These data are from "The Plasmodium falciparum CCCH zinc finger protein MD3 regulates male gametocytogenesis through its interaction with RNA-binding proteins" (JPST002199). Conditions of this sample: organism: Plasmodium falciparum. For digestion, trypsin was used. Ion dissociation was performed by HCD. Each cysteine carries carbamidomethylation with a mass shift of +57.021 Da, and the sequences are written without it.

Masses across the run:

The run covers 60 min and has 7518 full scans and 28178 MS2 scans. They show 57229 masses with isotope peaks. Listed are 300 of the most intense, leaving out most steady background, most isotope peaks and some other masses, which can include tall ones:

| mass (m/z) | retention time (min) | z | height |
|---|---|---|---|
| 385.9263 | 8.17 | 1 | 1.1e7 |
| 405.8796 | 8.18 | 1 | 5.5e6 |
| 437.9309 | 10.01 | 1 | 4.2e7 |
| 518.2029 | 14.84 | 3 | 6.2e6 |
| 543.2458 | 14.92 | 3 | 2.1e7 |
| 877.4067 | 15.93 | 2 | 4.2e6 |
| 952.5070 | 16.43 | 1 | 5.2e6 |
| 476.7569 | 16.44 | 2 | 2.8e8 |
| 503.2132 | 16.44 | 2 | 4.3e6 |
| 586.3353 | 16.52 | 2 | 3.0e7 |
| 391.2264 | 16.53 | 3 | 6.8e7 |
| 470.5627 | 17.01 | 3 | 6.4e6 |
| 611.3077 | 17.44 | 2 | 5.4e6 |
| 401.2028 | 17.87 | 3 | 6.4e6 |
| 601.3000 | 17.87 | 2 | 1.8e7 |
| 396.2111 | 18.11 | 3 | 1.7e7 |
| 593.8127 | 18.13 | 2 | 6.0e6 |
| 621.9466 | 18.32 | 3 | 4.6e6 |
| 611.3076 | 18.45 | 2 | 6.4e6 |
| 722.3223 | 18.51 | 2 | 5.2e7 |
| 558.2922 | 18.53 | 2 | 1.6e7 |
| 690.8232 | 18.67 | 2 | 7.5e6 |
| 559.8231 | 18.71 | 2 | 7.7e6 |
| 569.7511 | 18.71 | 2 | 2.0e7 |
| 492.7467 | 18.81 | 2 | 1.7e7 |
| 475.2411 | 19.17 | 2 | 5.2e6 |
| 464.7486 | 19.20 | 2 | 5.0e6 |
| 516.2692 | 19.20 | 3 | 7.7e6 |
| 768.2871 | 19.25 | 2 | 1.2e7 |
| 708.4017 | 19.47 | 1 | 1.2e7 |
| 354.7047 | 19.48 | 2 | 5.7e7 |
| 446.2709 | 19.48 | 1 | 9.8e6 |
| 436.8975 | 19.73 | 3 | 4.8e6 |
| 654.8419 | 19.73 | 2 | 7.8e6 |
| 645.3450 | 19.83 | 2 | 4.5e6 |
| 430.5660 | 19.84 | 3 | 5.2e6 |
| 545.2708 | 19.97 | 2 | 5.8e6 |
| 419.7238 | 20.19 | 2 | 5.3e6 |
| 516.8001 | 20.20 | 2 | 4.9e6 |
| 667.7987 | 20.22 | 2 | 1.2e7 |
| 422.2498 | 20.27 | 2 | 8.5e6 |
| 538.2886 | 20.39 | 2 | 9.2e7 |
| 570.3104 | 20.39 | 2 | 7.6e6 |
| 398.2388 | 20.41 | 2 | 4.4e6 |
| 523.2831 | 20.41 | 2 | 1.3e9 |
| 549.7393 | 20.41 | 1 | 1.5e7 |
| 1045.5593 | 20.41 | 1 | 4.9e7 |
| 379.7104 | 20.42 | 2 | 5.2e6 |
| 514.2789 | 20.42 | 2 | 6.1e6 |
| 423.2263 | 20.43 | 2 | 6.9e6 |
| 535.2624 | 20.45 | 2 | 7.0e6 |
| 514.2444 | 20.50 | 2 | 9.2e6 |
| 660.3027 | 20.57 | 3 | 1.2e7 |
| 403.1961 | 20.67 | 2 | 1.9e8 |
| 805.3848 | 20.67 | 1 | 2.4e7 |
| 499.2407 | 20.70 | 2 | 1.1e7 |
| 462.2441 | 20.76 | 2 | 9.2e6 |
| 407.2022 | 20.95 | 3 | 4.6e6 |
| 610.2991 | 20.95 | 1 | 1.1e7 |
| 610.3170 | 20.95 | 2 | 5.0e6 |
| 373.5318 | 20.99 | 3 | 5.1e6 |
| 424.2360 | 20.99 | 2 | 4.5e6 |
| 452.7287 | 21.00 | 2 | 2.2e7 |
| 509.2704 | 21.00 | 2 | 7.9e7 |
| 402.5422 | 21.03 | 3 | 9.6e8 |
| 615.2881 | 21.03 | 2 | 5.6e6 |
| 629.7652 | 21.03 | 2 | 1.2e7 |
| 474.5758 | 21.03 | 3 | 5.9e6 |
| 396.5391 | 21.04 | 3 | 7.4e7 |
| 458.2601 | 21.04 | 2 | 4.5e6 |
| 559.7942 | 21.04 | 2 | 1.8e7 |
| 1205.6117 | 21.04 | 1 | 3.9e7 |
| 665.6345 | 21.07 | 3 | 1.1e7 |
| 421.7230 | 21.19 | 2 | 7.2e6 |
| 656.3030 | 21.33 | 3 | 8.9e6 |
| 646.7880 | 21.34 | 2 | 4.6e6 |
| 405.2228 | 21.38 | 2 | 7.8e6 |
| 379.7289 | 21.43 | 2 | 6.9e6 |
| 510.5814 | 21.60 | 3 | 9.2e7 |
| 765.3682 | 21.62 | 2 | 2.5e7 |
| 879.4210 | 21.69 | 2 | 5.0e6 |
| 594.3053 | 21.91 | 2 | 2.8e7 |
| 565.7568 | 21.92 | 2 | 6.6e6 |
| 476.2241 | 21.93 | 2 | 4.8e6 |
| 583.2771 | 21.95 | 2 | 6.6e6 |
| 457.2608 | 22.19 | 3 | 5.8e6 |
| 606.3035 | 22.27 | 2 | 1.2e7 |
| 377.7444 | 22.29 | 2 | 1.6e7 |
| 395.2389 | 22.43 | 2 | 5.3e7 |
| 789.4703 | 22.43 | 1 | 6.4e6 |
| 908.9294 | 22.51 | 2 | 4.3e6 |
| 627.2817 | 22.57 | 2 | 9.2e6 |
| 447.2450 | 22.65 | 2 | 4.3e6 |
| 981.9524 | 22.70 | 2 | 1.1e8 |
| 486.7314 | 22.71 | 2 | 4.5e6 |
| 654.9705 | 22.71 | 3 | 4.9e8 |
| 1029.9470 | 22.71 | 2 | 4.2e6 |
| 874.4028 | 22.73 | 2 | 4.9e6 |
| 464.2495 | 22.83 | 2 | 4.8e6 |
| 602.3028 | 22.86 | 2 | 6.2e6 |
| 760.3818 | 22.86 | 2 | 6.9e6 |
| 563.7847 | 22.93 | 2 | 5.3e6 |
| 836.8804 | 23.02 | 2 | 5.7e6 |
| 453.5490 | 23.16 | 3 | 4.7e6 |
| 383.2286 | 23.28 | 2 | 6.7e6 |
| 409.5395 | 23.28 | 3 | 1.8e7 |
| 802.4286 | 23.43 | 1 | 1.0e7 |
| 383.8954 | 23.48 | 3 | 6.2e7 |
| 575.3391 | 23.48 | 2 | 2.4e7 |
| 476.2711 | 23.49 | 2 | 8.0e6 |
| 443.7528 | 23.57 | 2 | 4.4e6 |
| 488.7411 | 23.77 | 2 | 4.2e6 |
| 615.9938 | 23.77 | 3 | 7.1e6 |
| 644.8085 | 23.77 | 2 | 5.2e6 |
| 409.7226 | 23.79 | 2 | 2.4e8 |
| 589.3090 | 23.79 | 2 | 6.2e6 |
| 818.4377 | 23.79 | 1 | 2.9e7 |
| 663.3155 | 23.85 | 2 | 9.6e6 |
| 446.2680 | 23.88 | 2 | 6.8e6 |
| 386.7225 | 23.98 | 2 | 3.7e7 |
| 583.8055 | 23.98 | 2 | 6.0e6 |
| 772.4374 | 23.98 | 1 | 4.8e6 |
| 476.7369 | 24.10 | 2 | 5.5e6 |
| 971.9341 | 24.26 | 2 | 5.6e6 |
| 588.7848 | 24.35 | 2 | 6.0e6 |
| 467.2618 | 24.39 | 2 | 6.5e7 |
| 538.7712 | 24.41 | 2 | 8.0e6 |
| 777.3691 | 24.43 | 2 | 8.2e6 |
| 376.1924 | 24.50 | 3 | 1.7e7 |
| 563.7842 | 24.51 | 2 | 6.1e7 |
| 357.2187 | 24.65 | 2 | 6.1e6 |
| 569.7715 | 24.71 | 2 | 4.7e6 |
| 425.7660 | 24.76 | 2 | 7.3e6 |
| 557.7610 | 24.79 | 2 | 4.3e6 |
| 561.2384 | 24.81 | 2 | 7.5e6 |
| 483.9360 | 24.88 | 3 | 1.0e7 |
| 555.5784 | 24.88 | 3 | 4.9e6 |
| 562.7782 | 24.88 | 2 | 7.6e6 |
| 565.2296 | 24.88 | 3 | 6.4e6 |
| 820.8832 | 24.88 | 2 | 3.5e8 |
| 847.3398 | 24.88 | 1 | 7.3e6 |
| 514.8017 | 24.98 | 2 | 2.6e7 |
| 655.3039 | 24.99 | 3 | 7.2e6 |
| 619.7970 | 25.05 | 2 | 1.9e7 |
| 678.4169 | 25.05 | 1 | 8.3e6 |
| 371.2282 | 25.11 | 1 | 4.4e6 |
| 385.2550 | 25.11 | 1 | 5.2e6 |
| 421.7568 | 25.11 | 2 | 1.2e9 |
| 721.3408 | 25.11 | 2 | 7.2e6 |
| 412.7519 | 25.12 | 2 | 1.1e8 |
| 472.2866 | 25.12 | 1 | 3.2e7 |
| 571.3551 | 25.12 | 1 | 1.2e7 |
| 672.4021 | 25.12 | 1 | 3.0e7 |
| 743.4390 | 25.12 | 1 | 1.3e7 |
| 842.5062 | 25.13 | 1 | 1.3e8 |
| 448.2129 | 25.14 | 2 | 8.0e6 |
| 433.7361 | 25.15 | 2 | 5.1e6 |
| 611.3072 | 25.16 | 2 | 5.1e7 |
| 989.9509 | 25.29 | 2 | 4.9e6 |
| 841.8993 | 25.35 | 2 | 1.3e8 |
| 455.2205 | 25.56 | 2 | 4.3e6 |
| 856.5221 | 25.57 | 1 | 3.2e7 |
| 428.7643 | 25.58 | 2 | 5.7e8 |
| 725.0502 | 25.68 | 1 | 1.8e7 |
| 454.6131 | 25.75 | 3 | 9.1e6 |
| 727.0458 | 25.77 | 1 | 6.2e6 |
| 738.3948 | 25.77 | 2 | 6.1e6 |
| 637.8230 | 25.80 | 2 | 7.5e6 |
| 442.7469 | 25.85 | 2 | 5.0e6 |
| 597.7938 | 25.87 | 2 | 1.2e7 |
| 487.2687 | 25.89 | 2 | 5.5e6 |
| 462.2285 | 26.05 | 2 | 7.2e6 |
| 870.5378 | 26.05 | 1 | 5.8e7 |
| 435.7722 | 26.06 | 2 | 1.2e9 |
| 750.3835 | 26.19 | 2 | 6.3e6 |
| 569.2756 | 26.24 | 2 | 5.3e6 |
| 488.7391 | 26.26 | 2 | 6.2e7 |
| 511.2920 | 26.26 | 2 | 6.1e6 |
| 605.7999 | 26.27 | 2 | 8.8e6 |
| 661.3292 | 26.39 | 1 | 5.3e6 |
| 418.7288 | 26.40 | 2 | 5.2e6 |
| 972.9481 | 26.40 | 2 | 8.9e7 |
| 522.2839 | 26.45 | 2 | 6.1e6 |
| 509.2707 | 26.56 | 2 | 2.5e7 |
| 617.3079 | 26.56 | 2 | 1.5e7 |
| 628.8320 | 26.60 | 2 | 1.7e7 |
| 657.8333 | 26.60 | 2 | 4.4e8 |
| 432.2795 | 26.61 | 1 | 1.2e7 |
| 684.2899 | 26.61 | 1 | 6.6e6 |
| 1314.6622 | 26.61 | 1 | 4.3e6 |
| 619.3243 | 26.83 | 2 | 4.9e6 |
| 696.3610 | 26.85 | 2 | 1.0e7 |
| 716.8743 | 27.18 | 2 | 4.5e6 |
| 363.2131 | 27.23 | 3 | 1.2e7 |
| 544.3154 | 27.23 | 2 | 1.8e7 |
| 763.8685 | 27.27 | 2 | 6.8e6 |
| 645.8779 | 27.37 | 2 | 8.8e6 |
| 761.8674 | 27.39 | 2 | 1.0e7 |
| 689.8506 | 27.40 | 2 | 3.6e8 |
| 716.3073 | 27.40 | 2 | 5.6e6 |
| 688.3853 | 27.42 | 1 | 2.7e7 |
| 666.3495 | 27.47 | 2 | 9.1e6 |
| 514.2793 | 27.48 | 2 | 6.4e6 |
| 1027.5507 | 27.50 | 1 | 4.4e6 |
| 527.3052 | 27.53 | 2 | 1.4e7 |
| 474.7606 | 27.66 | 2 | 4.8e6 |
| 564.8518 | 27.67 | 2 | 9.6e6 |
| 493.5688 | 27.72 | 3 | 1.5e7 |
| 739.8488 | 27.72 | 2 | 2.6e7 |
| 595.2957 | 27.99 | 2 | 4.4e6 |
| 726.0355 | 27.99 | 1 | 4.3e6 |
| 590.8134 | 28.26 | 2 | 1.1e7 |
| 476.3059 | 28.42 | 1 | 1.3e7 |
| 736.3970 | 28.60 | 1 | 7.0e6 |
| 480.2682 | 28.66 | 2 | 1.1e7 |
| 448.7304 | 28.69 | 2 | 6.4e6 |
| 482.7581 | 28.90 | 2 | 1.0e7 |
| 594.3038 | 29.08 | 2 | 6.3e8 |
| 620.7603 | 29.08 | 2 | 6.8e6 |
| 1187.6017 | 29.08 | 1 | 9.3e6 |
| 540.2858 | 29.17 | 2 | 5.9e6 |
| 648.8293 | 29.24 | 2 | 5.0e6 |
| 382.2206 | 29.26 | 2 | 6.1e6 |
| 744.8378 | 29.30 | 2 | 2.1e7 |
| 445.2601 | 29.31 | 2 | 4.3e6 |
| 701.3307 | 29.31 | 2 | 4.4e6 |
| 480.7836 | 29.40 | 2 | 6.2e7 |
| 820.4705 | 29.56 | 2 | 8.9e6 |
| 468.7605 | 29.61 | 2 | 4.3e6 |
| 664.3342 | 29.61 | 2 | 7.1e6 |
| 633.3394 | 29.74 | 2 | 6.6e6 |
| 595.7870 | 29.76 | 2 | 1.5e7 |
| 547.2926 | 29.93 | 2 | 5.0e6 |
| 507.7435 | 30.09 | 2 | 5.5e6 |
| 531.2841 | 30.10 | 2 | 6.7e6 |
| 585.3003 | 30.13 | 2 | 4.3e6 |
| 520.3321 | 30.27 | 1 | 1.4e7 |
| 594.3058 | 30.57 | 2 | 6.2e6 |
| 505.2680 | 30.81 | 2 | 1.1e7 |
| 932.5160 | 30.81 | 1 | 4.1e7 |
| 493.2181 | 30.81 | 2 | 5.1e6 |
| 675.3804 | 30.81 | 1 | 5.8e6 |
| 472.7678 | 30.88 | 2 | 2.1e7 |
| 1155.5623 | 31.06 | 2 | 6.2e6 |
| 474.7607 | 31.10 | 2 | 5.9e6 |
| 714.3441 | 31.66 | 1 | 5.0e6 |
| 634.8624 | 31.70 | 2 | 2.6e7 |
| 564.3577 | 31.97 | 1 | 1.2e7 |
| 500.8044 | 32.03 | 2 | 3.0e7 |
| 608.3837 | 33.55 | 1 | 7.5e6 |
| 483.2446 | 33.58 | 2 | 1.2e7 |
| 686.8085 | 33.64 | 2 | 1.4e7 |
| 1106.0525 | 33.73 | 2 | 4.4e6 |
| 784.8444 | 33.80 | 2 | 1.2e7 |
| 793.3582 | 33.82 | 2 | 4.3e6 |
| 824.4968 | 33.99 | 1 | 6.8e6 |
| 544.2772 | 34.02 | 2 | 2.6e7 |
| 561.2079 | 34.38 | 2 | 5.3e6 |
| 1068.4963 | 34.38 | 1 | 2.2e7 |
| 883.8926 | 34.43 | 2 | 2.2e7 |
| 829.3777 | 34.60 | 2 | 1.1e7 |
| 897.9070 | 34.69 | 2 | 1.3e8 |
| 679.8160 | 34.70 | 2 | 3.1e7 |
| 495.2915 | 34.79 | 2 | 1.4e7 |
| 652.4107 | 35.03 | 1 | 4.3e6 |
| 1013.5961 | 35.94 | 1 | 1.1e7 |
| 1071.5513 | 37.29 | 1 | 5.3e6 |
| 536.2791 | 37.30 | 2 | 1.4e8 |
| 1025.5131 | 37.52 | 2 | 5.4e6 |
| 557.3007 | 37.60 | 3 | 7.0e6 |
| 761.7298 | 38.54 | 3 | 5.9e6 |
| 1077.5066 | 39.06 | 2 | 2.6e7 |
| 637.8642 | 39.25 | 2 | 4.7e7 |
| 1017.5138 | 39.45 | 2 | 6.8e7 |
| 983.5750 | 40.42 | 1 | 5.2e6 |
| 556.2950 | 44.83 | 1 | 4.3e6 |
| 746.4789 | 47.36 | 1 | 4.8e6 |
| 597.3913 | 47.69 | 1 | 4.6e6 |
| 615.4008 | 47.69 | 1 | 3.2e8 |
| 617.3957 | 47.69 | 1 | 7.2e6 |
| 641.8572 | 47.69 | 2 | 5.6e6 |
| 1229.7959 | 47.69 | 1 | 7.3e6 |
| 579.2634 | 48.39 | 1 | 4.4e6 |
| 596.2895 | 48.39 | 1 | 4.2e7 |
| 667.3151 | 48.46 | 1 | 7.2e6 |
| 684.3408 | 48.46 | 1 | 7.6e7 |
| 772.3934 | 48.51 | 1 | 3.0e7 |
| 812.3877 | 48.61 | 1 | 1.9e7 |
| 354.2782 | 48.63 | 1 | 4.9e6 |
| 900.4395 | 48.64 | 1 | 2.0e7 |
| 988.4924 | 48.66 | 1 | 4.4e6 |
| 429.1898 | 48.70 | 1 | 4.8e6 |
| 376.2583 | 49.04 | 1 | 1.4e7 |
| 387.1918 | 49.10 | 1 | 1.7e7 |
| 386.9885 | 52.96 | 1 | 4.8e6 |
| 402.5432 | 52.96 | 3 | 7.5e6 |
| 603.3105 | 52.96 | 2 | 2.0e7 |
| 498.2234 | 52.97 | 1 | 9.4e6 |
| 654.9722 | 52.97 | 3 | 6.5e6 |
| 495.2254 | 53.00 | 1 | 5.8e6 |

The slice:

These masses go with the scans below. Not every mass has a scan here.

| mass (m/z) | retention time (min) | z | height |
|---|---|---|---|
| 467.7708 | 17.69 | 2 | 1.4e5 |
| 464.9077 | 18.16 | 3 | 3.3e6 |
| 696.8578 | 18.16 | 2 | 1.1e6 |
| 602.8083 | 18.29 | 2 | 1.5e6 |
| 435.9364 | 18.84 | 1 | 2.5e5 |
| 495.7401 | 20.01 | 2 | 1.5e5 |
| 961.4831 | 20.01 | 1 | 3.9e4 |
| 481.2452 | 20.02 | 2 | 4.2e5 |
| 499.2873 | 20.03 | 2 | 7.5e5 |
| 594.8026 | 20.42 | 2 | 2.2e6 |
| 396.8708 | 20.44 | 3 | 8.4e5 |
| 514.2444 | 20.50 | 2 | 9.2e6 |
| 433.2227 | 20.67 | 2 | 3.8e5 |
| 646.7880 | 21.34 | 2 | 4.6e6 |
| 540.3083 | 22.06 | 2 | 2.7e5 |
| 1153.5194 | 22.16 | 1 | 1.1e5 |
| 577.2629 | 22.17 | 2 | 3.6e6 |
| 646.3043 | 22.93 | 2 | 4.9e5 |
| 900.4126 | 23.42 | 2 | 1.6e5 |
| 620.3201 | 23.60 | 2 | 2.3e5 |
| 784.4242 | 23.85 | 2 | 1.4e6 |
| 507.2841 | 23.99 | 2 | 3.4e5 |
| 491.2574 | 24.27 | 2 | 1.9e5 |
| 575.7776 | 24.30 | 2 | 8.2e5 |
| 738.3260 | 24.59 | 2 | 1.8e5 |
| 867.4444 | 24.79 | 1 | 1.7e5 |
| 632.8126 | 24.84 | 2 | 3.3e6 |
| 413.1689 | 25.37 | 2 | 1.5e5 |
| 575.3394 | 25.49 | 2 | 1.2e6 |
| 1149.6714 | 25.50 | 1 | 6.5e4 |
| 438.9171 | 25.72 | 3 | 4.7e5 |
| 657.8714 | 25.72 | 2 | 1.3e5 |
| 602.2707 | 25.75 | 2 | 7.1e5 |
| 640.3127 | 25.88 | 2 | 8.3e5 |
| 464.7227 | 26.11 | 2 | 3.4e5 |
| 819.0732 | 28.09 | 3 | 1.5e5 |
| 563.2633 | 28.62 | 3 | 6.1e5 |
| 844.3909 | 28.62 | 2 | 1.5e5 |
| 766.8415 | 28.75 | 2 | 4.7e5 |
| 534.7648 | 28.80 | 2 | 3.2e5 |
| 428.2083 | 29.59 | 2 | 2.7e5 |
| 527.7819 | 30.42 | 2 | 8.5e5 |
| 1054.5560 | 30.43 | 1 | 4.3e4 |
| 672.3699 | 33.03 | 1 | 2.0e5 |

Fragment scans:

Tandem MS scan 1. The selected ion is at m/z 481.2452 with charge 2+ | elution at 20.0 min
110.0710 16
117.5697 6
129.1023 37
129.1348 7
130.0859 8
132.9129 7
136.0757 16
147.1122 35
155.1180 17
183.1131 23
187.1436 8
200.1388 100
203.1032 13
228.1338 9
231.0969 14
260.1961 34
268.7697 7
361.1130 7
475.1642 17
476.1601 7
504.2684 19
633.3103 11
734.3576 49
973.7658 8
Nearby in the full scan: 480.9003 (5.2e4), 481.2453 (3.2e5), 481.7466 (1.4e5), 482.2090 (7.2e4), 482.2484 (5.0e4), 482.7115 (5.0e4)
Interpreted peaks: y(1) +K = 147.1122, y(2) +I = 260.1961, y(4) +ED = 504.2684, y(5) +E = 633.3103, y(6) +T = 734.3576, b(2) +NL = 228.1338, y(1)-H2O = 129.1023, y(1)-NH3 = 130.0859, a(2) = 200.1388, internal TE-CO = 203.1032, internal TE = 231.0969, internal TEED = 475.1642
Plausible peptides:
* NLTEEDIK (90%)

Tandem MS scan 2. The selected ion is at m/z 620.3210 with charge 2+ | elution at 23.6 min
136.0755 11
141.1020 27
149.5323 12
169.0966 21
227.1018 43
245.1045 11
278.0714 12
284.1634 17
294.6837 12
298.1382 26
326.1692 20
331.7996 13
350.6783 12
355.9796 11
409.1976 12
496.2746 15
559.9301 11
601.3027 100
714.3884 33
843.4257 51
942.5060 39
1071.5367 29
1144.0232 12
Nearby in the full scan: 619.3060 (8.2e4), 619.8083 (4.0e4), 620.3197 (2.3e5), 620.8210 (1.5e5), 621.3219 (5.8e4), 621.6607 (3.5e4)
Interpreted peaks: y(5) = 601.3027, y(6) +L = 714.3884, y(7) +E = 843.4257, y(8) +V = 942.5060, y(9) +E = 1071.5367, b(2) +AP = 169.0966, b(3) +E = 298.1382, a(2) = 141.1020, internal PE = 227.1018, internal PEV = 326.1692
Plausible peptides:
* APEVELPSNQR (99%)

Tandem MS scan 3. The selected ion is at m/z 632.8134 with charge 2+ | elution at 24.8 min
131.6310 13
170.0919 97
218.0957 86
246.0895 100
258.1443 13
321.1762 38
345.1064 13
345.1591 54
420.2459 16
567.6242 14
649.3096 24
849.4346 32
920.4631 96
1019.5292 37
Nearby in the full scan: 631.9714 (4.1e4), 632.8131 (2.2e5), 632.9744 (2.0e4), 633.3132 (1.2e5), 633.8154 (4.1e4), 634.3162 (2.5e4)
Interpreted peaks: y(3) +SSK = 321.1762, y(4) +V = 420.2459, y(6) +ND = 649.3096, y(8) +SI = 849.4346, y(9) +A = 920.4631, y(10) +V = 1019.5292, b(2) +NM = 246.0895, b(3) +V = 345.1591, a(2) = 218.0957, internal VAS = 258.1443
Plausible peptides:
* NMVASINDVSSK (99%)

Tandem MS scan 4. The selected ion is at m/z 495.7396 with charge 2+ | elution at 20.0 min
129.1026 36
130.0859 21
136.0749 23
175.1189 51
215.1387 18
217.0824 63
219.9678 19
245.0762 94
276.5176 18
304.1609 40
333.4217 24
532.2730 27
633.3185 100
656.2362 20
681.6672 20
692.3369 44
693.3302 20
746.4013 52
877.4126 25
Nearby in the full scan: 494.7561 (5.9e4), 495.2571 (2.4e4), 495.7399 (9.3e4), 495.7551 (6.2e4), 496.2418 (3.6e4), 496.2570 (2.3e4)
Interpreted peaks: y(1) +R = 175.1189, y(2) +E = 304.1609, y(4) +VE = 532.2730, y(5) +T = 633.3185, y(6) +L = 746.4013, b(2) +DE = 245.0762, a(2) = 217.0824, internal LT = 215.1387
Plausible peptides:
* DELTVEER (99%)

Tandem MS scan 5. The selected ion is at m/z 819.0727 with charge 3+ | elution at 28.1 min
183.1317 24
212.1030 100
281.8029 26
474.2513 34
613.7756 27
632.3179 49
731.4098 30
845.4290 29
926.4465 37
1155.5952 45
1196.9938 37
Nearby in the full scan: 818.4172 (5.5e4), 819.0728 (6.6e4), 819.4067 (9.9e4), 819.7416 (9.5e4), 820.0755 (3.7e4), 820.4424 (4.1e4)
Interpreted peaks: y(4) = 474.2513, y(6) +SA = 632.3179, y(8) +NV = 845.4290, y(11) +PNV = 1155.5952, b(8) = 926.4465, internal NP = 212.1030
Plausible peptides:
* NKMNNPNIPNYPNVNVSAPETK (60%)

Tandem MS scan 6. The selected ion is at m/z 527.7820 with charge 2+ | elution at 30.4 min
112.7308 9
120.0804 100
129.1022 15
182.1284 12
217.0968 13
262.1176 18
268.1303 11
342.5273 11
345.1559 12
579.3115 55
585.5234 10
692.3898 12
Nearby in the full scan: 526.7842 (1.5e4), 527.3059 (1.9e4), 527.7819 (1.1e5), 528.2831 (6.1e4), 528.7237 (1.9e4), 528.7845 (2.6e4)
Interpreted peaks: y(5) = 579.3115, y(6) +L = 692.3898, b(2) +FN = 262.1176, y(1)-H2O = 129.1022, b(3)-H2O = 345.1559, imm. F = 120.0804
Plausible peptides:
* FNTLPTSFK (90%)

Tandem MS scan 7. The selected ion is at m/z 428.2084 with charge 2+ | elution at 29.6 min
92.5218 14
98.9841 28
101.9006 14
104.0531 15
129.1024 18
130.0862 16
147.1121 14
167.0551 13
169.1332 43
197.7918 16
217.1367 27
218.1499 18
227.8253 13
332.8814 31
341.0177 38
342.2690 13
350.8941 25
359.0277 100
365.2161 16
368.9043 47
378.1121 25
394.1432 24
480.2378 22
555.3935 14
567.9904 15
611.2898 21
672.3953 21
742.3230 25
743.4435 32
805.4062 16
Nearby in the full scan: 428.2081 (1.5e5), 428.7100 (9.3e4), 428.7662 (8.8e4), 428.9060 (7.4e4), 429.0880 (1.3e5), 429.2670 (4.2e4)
Interpreted peaks: y(1) +K = 147.1121, y(2) +A = 218.1499, y(3) +F = 365.2161, y(4) +D = 480.2378, y(5) +M = 611.2898, y(6) +M = 742.3230, y(1)-H2O = 129.1024, y(1)-NH3 = 130.0862, a(2) = 217.1367, internal MMD = 378.1121, internal MDF = 394.1432, imm. M = 104.0531
Plausible peptides:
* IMMDFAK (99%)

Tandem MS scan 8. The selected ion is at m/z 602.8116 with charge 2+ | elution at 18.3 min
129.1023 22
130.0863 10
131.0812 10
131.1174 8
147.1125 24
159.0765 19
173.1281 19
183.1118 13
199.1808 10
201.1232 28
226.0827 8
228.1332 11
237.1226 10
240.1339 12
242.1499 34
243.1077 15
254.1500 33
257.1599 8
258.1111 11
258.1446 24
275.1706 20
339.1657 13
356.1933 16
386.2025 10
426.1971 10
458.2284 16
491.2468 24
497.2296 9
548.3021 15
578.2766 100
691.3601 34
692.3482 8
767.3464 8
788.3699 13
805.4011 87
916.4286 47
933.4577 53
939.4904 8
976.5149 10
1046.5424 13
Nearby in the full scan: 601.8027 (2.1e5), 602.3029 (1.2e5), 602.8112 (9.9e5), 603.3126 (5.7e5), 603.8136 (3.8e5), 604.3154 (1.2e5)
Interpreted peaks: y(1) +K = 147.1125, y(2) +Q = 275.1706, y(4) +SE = 491.2468, y(5) +S = 578.2766, y(6) +I = 691.3601, y(7) +N = 805.4011, y(8) +Q = 933.4577, y(9) +I = 1046.5424, b(2) +AS = 159.0765, y(1)-H2O = 129.1023, y(1)-NH3 = 130.0863, y(2)-H2O = 257.1599, y(2)-NH3 = 258.1446, y(3)-H2O = 386.2025, y(7)-NH3 = 788.3699, y(8)-NH3 = 916.4286, y(8)-H2O++ = 458.2284, b(3)-H2O = 254.1500, b(5)-NH3 = 497.2296, a(2) = 131.0812, internal SI-CO = 173.1281, internal SI-H2O = 183.1118, internal SI = 201.1232, internal NI = 228.1332, internal IQ = 242.1499, internal QN = 243.1077, internal IQN = 356.1933
Plausible peptides:
* ASIQNISSEQK (99%)

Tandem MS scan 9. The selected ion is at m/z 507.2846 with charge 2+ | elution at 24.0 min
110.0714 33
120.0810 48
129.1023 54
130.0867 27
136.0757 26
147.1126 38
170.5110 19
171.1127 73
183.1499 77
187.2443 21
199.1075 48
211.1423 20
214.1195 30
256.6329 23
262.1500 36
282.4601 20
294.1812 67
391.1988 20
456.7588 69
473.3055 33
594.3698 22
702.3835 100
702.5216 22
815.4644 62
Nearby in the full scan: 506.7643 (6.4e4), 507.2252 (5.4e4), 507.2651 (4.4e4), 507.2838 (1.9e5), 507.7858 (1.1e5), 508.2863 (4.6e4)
Interpreted peaks: y(1) +K = 147.1126, y(4) +INV = 473.3055, y(6) +ND = 702.3835, y(7) +I = 815.4644, y(8)++ +P = 456.7588, b(2) +TP = 199.1075, y(1)-H2O = 129.1023, y(1)-NH3 = 130.0867, b(3)-H2O = 294.1812, a(2) = 171.1127, internal PI-CO = 183.1499, internal PI = 211.1423, internal NV = 214.1195
Plausible peptides:
* TPINDINVK (95%)

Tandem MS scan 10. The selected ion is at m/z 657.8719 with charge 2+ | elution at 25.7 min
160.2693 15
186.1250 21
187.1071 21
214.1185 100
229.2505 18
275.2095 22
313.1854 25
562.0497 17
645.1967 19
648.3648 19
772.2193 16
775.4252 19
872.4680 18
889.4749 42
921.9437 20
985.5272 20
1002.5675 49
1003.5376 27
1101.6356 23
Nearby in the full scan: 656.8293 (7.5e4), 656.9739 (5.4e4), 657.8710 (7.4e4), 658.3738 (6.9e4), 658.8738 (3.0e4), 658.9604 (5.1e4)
Interpreted peaks: y(2) +KK = 275.2095, y(7) = 775.4252, y(8) +N = 889.4749, y(9) +L = 1002.5675, y(10) +V = 1101.6356, b(2) +VN = 214.1185, b(3) +V = 313.1854, y(9)-NH3 = 985.5272, a(2) = 186.1250
Plausible peptides:
* VNVLNTLNGDKK (90%)

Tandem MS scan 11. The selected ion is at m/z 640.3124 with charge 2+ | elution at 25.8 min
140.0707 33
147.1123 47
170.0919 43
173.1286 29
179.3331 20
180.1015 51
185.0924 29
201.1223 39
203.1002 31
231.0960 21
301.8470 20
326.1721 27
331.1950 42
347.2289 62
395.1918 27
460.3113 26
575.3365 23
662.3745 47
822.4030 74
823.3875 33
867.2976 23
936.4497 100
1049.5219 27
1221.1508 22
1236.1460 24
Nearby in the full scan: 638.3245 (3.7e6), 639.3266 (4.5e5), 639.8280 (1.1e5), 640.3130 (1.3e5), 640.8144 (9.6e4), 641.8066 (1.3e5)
Interpreted peaks: y(1) +K = 147.1123, y(3) +SI = 347.2289, y(4) +I = 460.3113, y(5) +D = 575.3365, y(6) +S = 662.3745, y(7) +C = 822.4030, y(8) +N = 936.4497, y(9) +L = 1049.5219, b(2) +ET = 231.0960, b(3)-H2O = 326.1721, a(2) = 203.1002, internal IS-CO = 173.1286, internal IS = 201.1223
Plausible peptides:
* ETLNCSDISIK (99%)

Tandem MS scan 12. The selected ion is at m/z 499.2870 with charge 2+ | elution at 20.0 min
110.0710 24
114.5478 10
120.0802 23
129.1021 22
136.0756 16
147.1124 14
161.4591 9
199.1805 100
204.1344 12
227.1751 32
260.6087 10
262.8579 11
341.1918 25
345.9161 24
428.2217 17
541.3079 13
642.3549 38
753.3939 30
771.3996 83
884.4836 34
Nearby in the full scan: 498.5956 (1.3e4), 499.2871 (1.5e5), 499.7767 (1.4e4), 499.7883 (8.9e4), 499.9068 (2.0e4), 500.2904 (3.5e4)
Interpreted peaks: y(1) +K = 147.1124, y(2) +G = 204.1344, y(3) +H = 341.1918, y(4) +S = 428.2217, y(5) +L = 541.3079, y(6) +T = 642.3549, y(7) +E = 771.3996, y(8) +L = 884.4836, b(2) +IL = 227.1751, y(1)-H2O = 129.1021, y(7)-H2O = 753.3939, a(2) = 199.1805, imm. H = 110.0710
Plausible peptides:
* ILETLSHGK (99%)

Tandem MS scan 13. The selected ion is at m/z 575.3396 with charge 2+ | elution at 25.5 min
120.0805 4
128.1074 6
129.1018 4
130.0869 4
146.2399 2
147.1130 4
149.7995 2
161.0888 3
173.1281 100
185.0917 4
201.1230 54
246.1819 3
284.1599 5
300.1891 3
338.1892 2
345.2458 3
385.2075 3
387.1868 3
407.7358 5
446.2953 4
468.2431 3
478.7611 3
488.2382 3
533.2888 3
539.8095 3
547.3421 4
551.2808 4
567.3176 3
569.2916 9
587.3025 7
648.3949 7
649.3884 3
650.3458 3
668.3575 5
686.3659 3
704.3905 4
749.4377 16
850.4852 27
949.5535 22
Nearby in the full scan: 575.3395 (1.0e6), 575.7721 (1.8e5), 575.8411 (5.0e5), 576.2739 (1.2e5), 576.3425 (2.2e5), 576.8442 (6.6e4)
Interpreted peaks: y(1) +K = 147.1130, y(2) +V = 246.1819, y(3) +V = 345.2458, y(4) +T = 446.2953, y(5) +T = 547.3421, y(6) +T = 648.3949, y(7) +T = 749.4377, y(8) +T = 850.4852, y(9) +V = 949.5535, b(2) +SI = 201.1230, b(3) +V = 300.1891, b(7) = 704.3905, y(1)-H2O = 129.1018, y(1)-NH3 = 130.0869, b(7)-H2O = 686.3659, a(2) = 173.1281
Plausible peptides:
* SIVTTTTTVVK (99%)

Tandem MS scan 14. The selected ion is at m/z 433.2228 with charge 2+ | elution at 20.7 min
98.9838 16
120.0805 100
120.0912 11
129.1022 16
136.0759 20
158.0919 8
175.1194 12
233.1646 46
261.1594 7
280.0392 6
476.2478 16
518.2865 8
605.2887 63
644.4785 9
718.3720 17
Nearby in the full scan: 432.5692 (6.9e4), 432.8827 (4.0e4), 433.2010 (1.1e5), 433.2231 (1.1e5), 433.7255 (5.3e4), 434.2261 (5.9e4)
Interpreted peaks: y(1) +R = 175.1194, y(4) +EAT = 476.2478, y(5) +E = 605.2887, y(6) +L = 718.3720, b(2) +FL = 261.1594, y(1)-NH3 = 158.0919, a(2) = 233.1646, imm. F = 120.0805
Plausible peptides:
* FLEEATR (85%)

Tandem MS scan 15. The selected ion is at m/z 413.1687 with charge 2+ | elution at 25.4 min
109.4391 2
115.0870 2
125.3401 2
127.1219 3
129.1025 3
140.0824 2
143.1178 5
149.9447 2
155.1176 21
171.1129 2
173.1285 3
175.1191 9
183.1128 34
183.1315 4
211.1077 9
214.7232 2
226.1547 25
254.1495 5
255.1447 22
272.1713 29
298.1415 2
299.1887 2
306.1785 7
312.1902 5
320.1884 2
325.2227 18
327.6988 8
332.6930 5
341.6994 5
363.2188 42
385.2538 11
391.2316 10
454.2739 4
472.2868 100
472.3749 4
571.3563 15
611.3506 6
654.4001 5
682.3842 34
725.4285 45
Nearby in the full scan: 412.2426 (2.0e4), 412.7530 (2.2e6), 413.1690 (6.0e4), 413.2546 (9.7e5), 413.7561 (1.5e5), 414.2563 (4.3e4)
Interpreted peaks: none
Plausible peptides: not identified

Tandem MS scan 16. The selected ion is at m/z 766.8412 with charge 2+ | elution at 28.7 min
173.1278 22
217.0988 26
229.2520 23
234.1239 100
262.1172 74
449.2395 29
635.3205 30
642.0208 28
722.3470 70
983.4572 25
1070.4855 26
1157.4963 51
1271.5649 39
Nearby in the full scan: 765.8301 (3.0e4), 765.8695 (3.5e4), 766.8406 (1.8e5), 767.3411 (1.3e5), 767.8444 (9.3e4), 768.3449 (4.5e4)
Interpreted peaks: y(4) = 449.2395, y(5) +W = 635.3205, y(6) +S = 722.3470, y(8) +NF = 983.4572, y(9) +S = 1070.4855, y(11) +NS = 1271.5649, b(2) +NF = 262.1172, a(2) = 234.1239
Plausible peptides:
* NFNSSNFSWNSTK (99%)

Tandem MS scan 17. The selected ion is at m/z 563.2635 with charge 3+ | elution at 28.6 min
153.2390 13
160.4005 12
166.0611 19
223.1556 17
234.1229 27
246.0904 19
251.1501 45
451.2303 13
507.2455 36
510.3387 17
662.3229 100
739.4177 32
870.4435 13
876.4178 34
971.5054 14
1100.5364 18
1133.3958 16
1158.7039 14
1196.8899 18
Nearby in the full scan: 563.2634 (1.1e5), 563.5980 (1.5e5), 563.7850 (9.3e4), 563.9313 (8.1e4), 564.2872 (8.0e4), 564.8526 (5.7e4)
Interpreted peaks: y(4) = 510.3387, y(6) +ND = 739.4177, y(7) +M = 870.4435, y(8) +T = 971.5054, y(9) +E = 1100.5364, b(2) +MN = 246.0904
Plausible peptides:
* MNNDIETMNDHLLK (90%)

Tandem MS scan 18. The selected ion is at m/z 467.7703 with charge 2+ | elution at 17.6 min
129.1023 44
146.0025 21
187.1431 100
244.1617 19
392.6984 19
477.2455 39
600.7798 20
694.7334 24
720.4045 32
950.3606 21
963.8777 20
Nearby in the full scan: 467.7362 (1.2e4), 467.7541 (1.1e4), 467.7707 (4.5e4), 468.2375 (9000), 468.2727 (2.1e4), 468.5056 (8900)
Interpreted peaks: y(2) +PK = 244.1617, b(4) = 477.2455, y(1)-H2O = 129.1023
Plausible peptides:
* KQGYITPK (60%)

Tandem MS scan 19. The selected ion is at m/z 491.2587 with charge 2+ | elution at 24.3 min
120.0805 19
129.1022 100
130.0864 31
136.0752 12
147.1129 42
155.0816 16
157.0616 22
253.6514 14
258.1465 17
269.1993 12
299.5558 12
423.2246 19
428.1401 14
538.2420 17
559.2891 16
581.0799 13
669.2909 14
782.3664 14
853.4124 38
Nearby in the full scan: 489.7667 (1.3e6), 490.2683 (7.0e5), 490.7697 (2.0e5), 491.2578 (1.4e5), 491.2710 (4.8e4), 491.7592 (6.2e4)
Interpreted peaks: y(1) +K = 147.1129, y(3) +FE = 423.2246, y(4) +D = 538.2420, y(5) +M = 669.2909, y(6) +L = 782.3664, y(7) +A = 853.4124, b(5) = 559.2891, y(1)-H2O = 129.1022, y(1)-NH3 = 130.0864, y(2)-H2O = 258.1465, imm. F = 120.0805
Plausible peptides:
* KALMDFEK (99%)

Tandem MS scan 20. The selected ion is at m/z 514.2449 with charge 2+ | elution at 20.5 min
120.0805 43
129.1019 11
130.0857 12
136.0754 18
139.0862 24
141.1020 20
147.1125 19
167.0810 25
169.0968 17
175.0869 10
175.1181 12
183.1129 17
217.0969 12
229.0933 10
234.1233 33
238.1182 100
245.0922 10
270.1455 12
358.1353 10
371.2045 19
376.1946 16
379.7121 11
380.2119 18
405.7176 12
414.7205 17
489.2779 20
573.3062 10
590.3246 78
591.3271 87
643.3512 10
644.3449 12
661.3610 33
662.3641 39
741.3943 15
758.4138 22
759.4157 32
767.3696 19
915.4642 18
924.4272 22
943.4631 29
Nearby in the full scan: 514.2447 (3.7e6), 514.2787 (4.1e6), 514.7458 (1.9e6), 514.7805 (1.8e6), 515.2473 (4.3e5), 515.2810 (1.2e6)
Interpreted peaks: y(1) +K = 147.1125, y(1)-H2O = 129.1019, y(1)-NH3 = 130.0857, b(2)-NH3 = 245.0922, a(2) = 234.1233, imm. F = 120.0805, imm. Y = 136.0754
Plausible peptides:
* NFNNEYVK (60%)

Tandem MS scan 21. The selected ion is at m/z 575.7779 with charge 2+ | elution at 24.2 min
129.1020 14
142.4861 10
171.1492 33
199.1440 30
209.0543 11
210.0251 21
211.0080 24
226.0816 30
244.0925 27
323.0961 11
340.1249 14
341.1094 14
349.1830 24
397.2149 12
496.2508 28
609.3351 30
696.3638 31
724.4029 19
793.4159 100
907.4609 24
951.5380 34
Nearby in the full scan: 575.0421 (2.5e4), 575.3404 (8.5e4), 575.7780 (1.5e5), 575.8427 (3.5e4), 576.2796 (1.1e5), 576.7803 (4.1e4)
Interpreted peaks: y(3) +SSR = 349.1830, y(4) +F = 496.2508, y(5) +L = 609.3351, y(6) +S = 696.3638, y(7) +P = 793.4159, y(7)++ = 397.2149, y(8) +N = 907.4609, b(2) +EN = 244.0925, b(2)-H2O = 226.0816, b(3)-H2O = 340.1249, b(3)-NH3 = 341.1094
Plausible peptides:
* ENNPSLFSSR (99%)

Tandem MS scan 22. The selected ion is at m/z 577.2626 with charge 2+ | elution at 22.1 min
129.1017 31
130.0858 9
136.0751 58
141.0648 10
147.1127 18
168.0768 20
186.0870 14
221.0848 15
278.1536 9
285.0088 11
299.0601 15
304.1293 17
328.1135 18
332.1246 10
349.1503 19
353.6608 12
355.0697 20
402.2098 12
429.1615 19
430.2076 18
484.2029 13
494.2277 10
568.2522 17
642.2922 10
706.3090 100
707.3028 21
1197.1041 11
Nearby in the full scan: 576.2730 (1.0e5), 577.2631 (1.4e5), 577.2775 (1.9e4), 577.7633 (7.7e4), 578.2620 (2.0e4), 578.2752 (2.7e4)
Interpreted peaks: y(1) +K = 147.1127, y(2) +M = 278.1536, y(4) +DT = 494.2277, y(6) +PD = 706.3090, y(6)++ = 353.6608, b(2) +QG = 186.0870, b(3) +Y = 349.1503, y(1)-H2O = 129.1017, y(1)-NH3 = 130.0858, b(2)-H2O = 168.0768, b(3)-NH3 = 332.1246, b(4)-H2O = 430.2076, b(6)-H2O = 642.2922, prec-H2O++ = 568.2522, internal PDD = 328.1135, internal PDDT = 429.1615, imm. Y = 136.0751
Plausible peptides:
* QGYVPDDTMK (99%)

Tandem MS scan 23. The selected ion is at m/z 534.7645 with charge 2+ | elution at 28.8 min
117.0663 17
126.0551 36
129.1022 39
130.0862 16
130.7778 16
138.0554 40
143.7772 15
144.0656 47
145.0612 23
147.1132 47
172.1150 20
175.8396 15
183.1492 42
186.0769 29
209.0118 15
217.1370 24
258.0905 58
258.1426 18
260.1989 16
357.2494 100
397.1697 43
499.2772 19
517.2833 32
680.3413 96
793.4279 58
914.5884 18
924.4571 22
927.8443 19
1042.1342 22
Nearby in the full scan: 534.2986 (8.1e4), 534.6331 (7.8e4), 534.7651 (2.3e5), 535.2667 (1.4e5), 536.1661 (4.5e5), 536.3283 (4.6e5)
Interpreted peaks: y(1) +K = 147.1132, y(2) +I = 260.1989, y(3) +P = 357.2494, y(4) +C = 517.2833, y(5) +Y = 680.3413, y(6) +L = 793.4279, y(7) +M = 924.4571, b(2) +GS = 145.0612, y(1)-H2O = 129.1022, y(1)-NH3 = 130.0862, b(3)-H2O = 258.0905, a(2) = 117.0663
Plausible peptides:
* GSMLYCPIK (99%)

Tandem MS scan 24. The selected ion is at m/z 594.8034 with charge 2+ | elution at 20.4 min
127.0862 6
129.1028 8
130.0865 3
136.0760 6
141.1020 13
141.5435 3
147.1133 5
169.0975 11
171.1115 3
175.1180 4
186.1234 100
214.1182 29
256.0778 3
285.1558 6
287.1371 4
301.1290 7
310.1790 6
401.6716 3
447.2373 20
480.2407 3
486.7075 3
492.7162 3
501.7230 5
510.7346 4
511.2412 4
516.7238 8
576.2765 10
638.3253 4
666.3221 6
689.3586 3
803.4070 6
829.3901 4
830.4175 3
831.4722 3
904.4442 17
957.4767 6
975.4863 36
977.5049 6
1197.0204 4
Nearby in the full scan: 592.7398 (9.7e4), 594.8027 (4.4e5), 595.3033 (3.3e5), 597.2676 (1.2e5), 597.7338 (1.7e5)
Interpreted peaks: y(1) +K = 147.1133, y(2) +Y = 310.1790, y(3) +H = 447.2373, y(4) +E = 576.2765, y(5) +I = 689.3586, y(6) +N = 803.4070, y(7) +T = 904.4442, y(8) +A = 975.4863, b(2) +NV = 214.1182, b(3) +A = 285.1558, y(1)-H2O = 129.1028, y(1)-NH3 = 130.0865, y(8)-H2O = 957.4767, a(2) = 186.1234, internal VA = 171.1115, internal ATN = 287.1371, internal HY = 301.1290, imm. Y = 136.0760
Plausible peptides:
* NVATNIEHYK (99%)

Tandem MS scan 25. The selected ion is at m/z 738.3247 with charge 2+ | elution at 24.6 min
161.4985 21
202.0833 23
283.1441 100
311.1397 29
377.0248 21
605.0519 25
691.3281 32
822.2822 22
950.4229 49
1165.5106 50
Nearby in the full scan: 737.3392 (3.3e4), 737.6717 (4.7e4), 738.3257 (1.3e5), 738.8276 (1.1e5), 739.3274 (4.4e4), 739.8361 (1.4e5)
Interpreted peaks: y(6) = 691.3281, y(8) +CV = 950.4229, y(10) +SQ = 1165.5106, b(2) +YF = 311.1397, a(2) = 283.1441, internal SN = 202.0833
Plausible peptides:
* YFSQCVDSNLDK (90%)

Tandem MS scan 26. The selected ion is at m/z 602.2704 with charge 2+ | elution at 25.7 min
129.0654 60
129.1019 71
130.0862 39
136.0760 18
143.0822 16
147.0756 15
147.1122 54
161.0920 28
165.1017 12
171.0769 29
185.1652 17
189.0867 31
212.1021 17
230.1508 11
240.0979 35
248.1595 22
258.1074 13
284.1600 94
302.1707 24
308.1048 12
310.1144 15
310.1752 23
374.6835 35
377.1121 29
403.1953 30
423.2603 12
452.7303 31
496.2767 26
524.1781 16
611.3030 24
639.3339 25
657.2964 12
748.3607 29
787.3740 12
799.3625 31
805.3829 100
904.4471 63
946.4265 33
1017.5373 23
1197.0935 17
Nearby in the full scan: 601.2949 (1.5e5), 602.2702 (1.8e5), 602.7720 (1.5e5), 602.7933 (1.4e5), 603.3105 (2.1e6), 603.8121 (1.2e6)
Interpreted peaks: y(1) +K = 147.1122, y(2) +Y = 310.1752, y(3) +I = 423.2603, y(5) +TD = 639.3339, y(6) +C = 799.3625, y(7) +F = 946.4265, b(2) +EQ = 258.1074, y(1)-H2O = 129.1019, y(1)-NH3 = 130.0862, b(2)-H2O = 240.0979, internal CTD = 377.1121, internal FCTD = 524.1781, imm. Y = 136.0760
Plausible peptides:
* EQFCTDIYK (99%)

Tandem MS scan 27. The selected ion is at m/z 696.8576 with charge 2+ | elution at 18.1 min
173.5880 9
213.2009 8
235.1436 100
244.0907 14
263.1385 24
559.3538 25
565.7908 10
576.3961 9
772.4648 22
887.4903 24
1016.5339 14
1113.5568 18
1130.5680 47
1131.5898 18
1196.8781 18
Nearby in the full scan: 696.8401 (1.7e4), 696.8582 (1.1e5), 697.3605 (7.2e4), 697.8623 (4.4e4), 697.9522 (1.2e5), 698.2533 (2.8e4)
Interpreted peaks: y(5) = 559.3538, y(7) +NV = 772.4648, y(8) +D = 887.4903, y(9) +E = 1016.5339, y(10) +N = 1130.5680, y(10)++ = 565.7908, b(2) +YV = 263.1385, y(10)-NH3 = 1113.5568, a(2) = 235.1436, internal NE = 244.0907
Plausible peptides:
* YVNEDNVGNLKK (90%)

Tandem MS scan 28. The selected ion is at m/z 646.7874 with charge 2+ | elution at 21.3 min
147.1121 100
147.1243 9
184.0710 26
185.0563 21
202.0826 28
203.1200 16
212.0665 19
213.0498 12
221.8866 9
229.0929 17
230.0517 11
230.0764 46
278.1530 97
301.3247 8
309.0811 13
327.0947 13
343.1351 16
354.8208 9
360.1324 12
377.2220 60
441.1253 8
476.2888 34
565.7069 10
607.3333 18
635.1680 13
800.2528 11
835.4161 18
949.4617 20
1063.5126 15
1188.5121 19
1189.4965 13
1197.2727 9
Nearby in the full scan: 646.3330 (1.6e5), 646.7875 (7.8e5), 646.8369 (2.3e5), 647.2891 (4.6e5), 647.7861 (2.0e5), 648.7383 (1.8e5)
Interpreted peaks: y(1) +K = 147.1121, y(2) +M = 278.1530, y(3) +V = 377.2220, y(4) +V = 476.2888, y(5) +M = 607.3333, y(7) +NN = 835.4161, y(8) +N = 949.4617, y(9) +N = 1063.5126, b(2) +ND = 230.0764, b(2)-H2O = 212.0665, b(2)-NH3 = 213.0498, b(3)-NH3 = 327.0947, b(7)-NH3 = 800.2528, a(2) = 202.0826, internal NN = 229.0929, internal NNN = 343.1351, internal NNM = 360.1324
Plausible peptides:
* NDNNNNMVVMK (99%)

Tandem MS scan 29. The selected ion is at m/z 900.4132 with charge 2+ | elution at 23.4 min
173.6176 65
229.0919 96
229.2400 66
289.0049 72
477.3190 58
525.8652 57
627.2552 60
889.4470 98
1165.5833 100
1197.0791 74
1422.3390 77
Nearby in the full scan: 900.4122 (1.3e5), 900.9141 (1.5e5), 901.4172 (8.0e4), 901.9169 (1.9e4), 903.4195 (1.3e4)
Interpreted peaks: y(8) = 889.4470, y(10) +YI = 1165.5833, b(2) +NN = 229.0919
Plausible peptides:
* NNENYYITNANENVK (60%)

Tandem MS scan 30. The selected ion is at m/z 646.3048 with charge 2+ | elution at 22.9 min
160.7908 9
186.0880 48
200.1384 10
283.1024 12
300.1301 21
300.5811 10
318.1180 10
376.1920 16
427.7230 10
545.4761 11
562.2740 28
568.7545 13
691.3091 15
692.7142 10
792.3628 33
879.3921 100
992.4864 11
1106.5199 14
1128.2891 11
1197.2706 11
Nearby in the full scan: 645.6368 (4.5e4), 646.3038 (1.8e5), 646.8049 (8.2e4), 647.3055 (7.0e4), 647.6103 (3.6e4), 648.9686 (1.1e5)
Interpreted peaks: y(3) +SNR = 376.1920, y(4) +W = 562.2740, y(5) +E = 691.3091, y(6) +T = 792.3628, y(7) +S = 879.3921, y(8) +L = 992.4864, y(9) +N = 1106.5199, b(2) +AN = 186.0880, b(3) +N = 300.1301, b(3)-NH3 = 283.1024
Plausible peptides:
* ANNLSTEWSNR (99%)

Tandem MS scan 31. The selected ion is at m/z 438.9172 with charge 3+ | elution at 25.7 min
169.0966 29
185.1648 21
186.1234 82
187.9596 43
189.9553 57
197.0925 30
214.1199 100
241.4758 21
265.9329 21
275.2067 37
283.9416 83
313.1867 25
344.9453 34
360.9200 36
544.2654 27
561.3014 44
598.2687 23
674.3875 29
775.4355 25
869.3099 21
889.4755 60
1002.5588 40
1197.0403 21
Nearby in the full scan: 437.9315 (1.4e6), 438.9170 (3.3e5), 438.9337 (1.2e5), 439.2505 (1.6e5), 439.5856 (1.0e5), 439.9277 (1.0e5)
The same neutral mass as scan 10, in a different charge state and at about the same time. Recurring here: scan 10's b(2), b(3), y(2), y(7), y(8) and y(9).
Interpreted peaks: y(2) +KK = 275.2067, y(5) +NGD = 561.3014, y(6) +L = 674.3875, y(7) +T = 775.4355, y(8) +N = 889.4755, y(9) +L = 1002.5588, b(2) +VN = 214.1199, b(3) +V = 313.1867, y(5)-NH3 = 544.2654, b(2)-NH3 = 197.0925, a(2) = 186.1234
Plausible peptides:
* VNVLNTLNGDKK (99%)

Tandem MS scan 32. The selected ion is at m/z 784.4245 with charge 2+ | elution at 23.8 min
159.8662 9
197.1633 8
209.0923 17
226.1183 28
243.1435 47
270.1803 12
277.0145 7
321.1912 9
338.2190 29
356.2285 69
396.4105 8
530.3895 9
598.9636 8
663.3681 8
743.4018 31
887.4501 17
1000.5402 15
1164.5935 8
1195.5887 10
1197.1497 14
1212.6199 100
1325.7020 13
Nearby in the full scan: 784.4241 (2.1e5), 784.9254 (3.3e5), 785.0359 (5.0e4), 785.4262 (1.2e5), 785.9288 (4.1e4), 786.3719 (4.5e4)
Interpreted peaks: y(7) = 743.4018, y(9) +GS = 887.4501, y(10) +I = 1000.5402, y(12) +PD = 1212.6199, y(13) +L = 1325.7020, b(2) +NK = 243.1435, b(3) +L = 356.2285, y(12)-NH3 = 1195.5887, b(2)-NH3 = 226.1183, b(3)-H2O = 338.2190
Plausible peptides:
* NKLPDIGSPATNNVK (90%)

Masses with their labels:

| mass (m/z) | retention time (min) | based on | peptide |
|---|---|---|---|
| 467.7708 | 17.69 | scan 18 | KQGYITPK (uncertain) |
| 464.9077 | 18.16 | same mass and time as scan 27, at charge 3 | YVNEDNVGNLKK |
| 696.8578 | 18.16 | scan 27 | YVNEDNVGNLKK |
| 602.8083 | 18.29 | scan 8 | ASIQNISSEQK |
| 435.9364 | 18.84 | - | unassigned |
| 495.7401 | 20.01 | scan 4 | DELTVEER |
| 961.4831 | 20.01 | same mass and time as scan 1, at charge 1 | NLTEEDIK |
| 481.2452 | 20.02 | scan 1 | NLTEEDIK |
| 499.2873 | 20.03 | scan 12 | ILETLSHGK |
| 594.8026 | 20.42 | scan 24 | NVATNIEHYK |
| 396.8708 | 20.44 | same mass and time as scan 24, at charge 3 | NVATNIEHYK |
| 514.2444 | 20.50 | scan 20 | NFNNEYVK (uncertain) |
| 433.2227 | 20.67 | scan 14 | FLEEATR |
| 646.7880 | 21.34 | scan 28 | NDNNNNMVVMK |
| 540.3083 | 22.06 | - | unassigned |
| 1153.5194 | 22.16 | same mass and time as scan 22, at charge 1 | QGYVPDDTMK |
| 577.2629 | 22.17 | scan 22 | QGYVPDDTMK |
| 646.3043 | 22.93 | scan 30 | ANNLSTEWSNR |
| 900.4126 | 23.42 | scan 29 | NNENYYITNANENVK (uncertain) |
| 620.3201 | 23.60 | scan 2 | APEVELPSNQR |
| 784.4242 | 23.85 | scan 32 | NKLPDIGSPATNNVK |
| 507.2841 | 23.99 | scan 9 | TPINDINVK |
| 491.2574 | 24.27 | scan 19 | KALMDFEK |
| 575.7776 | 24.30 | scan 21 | ENNPSLFSSR |
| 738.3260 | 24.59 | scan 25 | YFSQCVDSNLDK |
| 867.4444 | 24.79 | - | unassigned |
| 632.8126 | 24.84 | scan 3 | NMVASINDVSSK |
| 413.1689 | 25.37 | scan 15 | unassigned |
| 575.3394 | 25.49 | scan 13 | SIVTTTTTVVK |
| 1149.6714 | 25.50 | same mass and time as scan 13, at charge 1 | SIVTTTTTVVK |
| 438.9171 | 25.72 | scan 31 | VNVLNTLNGDKK |
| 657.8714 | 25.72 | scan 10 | VNVLNTLNGDKK |
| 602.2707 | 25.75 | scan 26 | EQFCTDIYK |
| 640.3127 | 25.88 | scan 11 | ETLNCSDISIK |
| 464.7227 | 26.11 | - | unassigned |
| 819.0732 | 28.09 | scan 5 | NKMNNPNIPNYPNVNVSAPETK (uncertain) |
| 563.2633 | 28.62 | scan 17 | MNNDIETMNDHLLK |
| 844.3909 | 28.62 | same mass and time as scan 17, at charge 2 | MNNDIETMNDHLLK |
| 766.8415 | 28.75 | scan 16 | NFNSSNFSWNSTK |
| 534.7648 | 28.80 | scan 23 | GSMLYCPIK |
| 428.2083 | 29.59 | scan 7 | IMMDFAK |
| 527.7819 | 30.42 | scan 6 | FNTLPTSFK |
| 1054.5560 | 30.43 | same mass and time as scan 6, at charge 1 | FNTLPTSFK |
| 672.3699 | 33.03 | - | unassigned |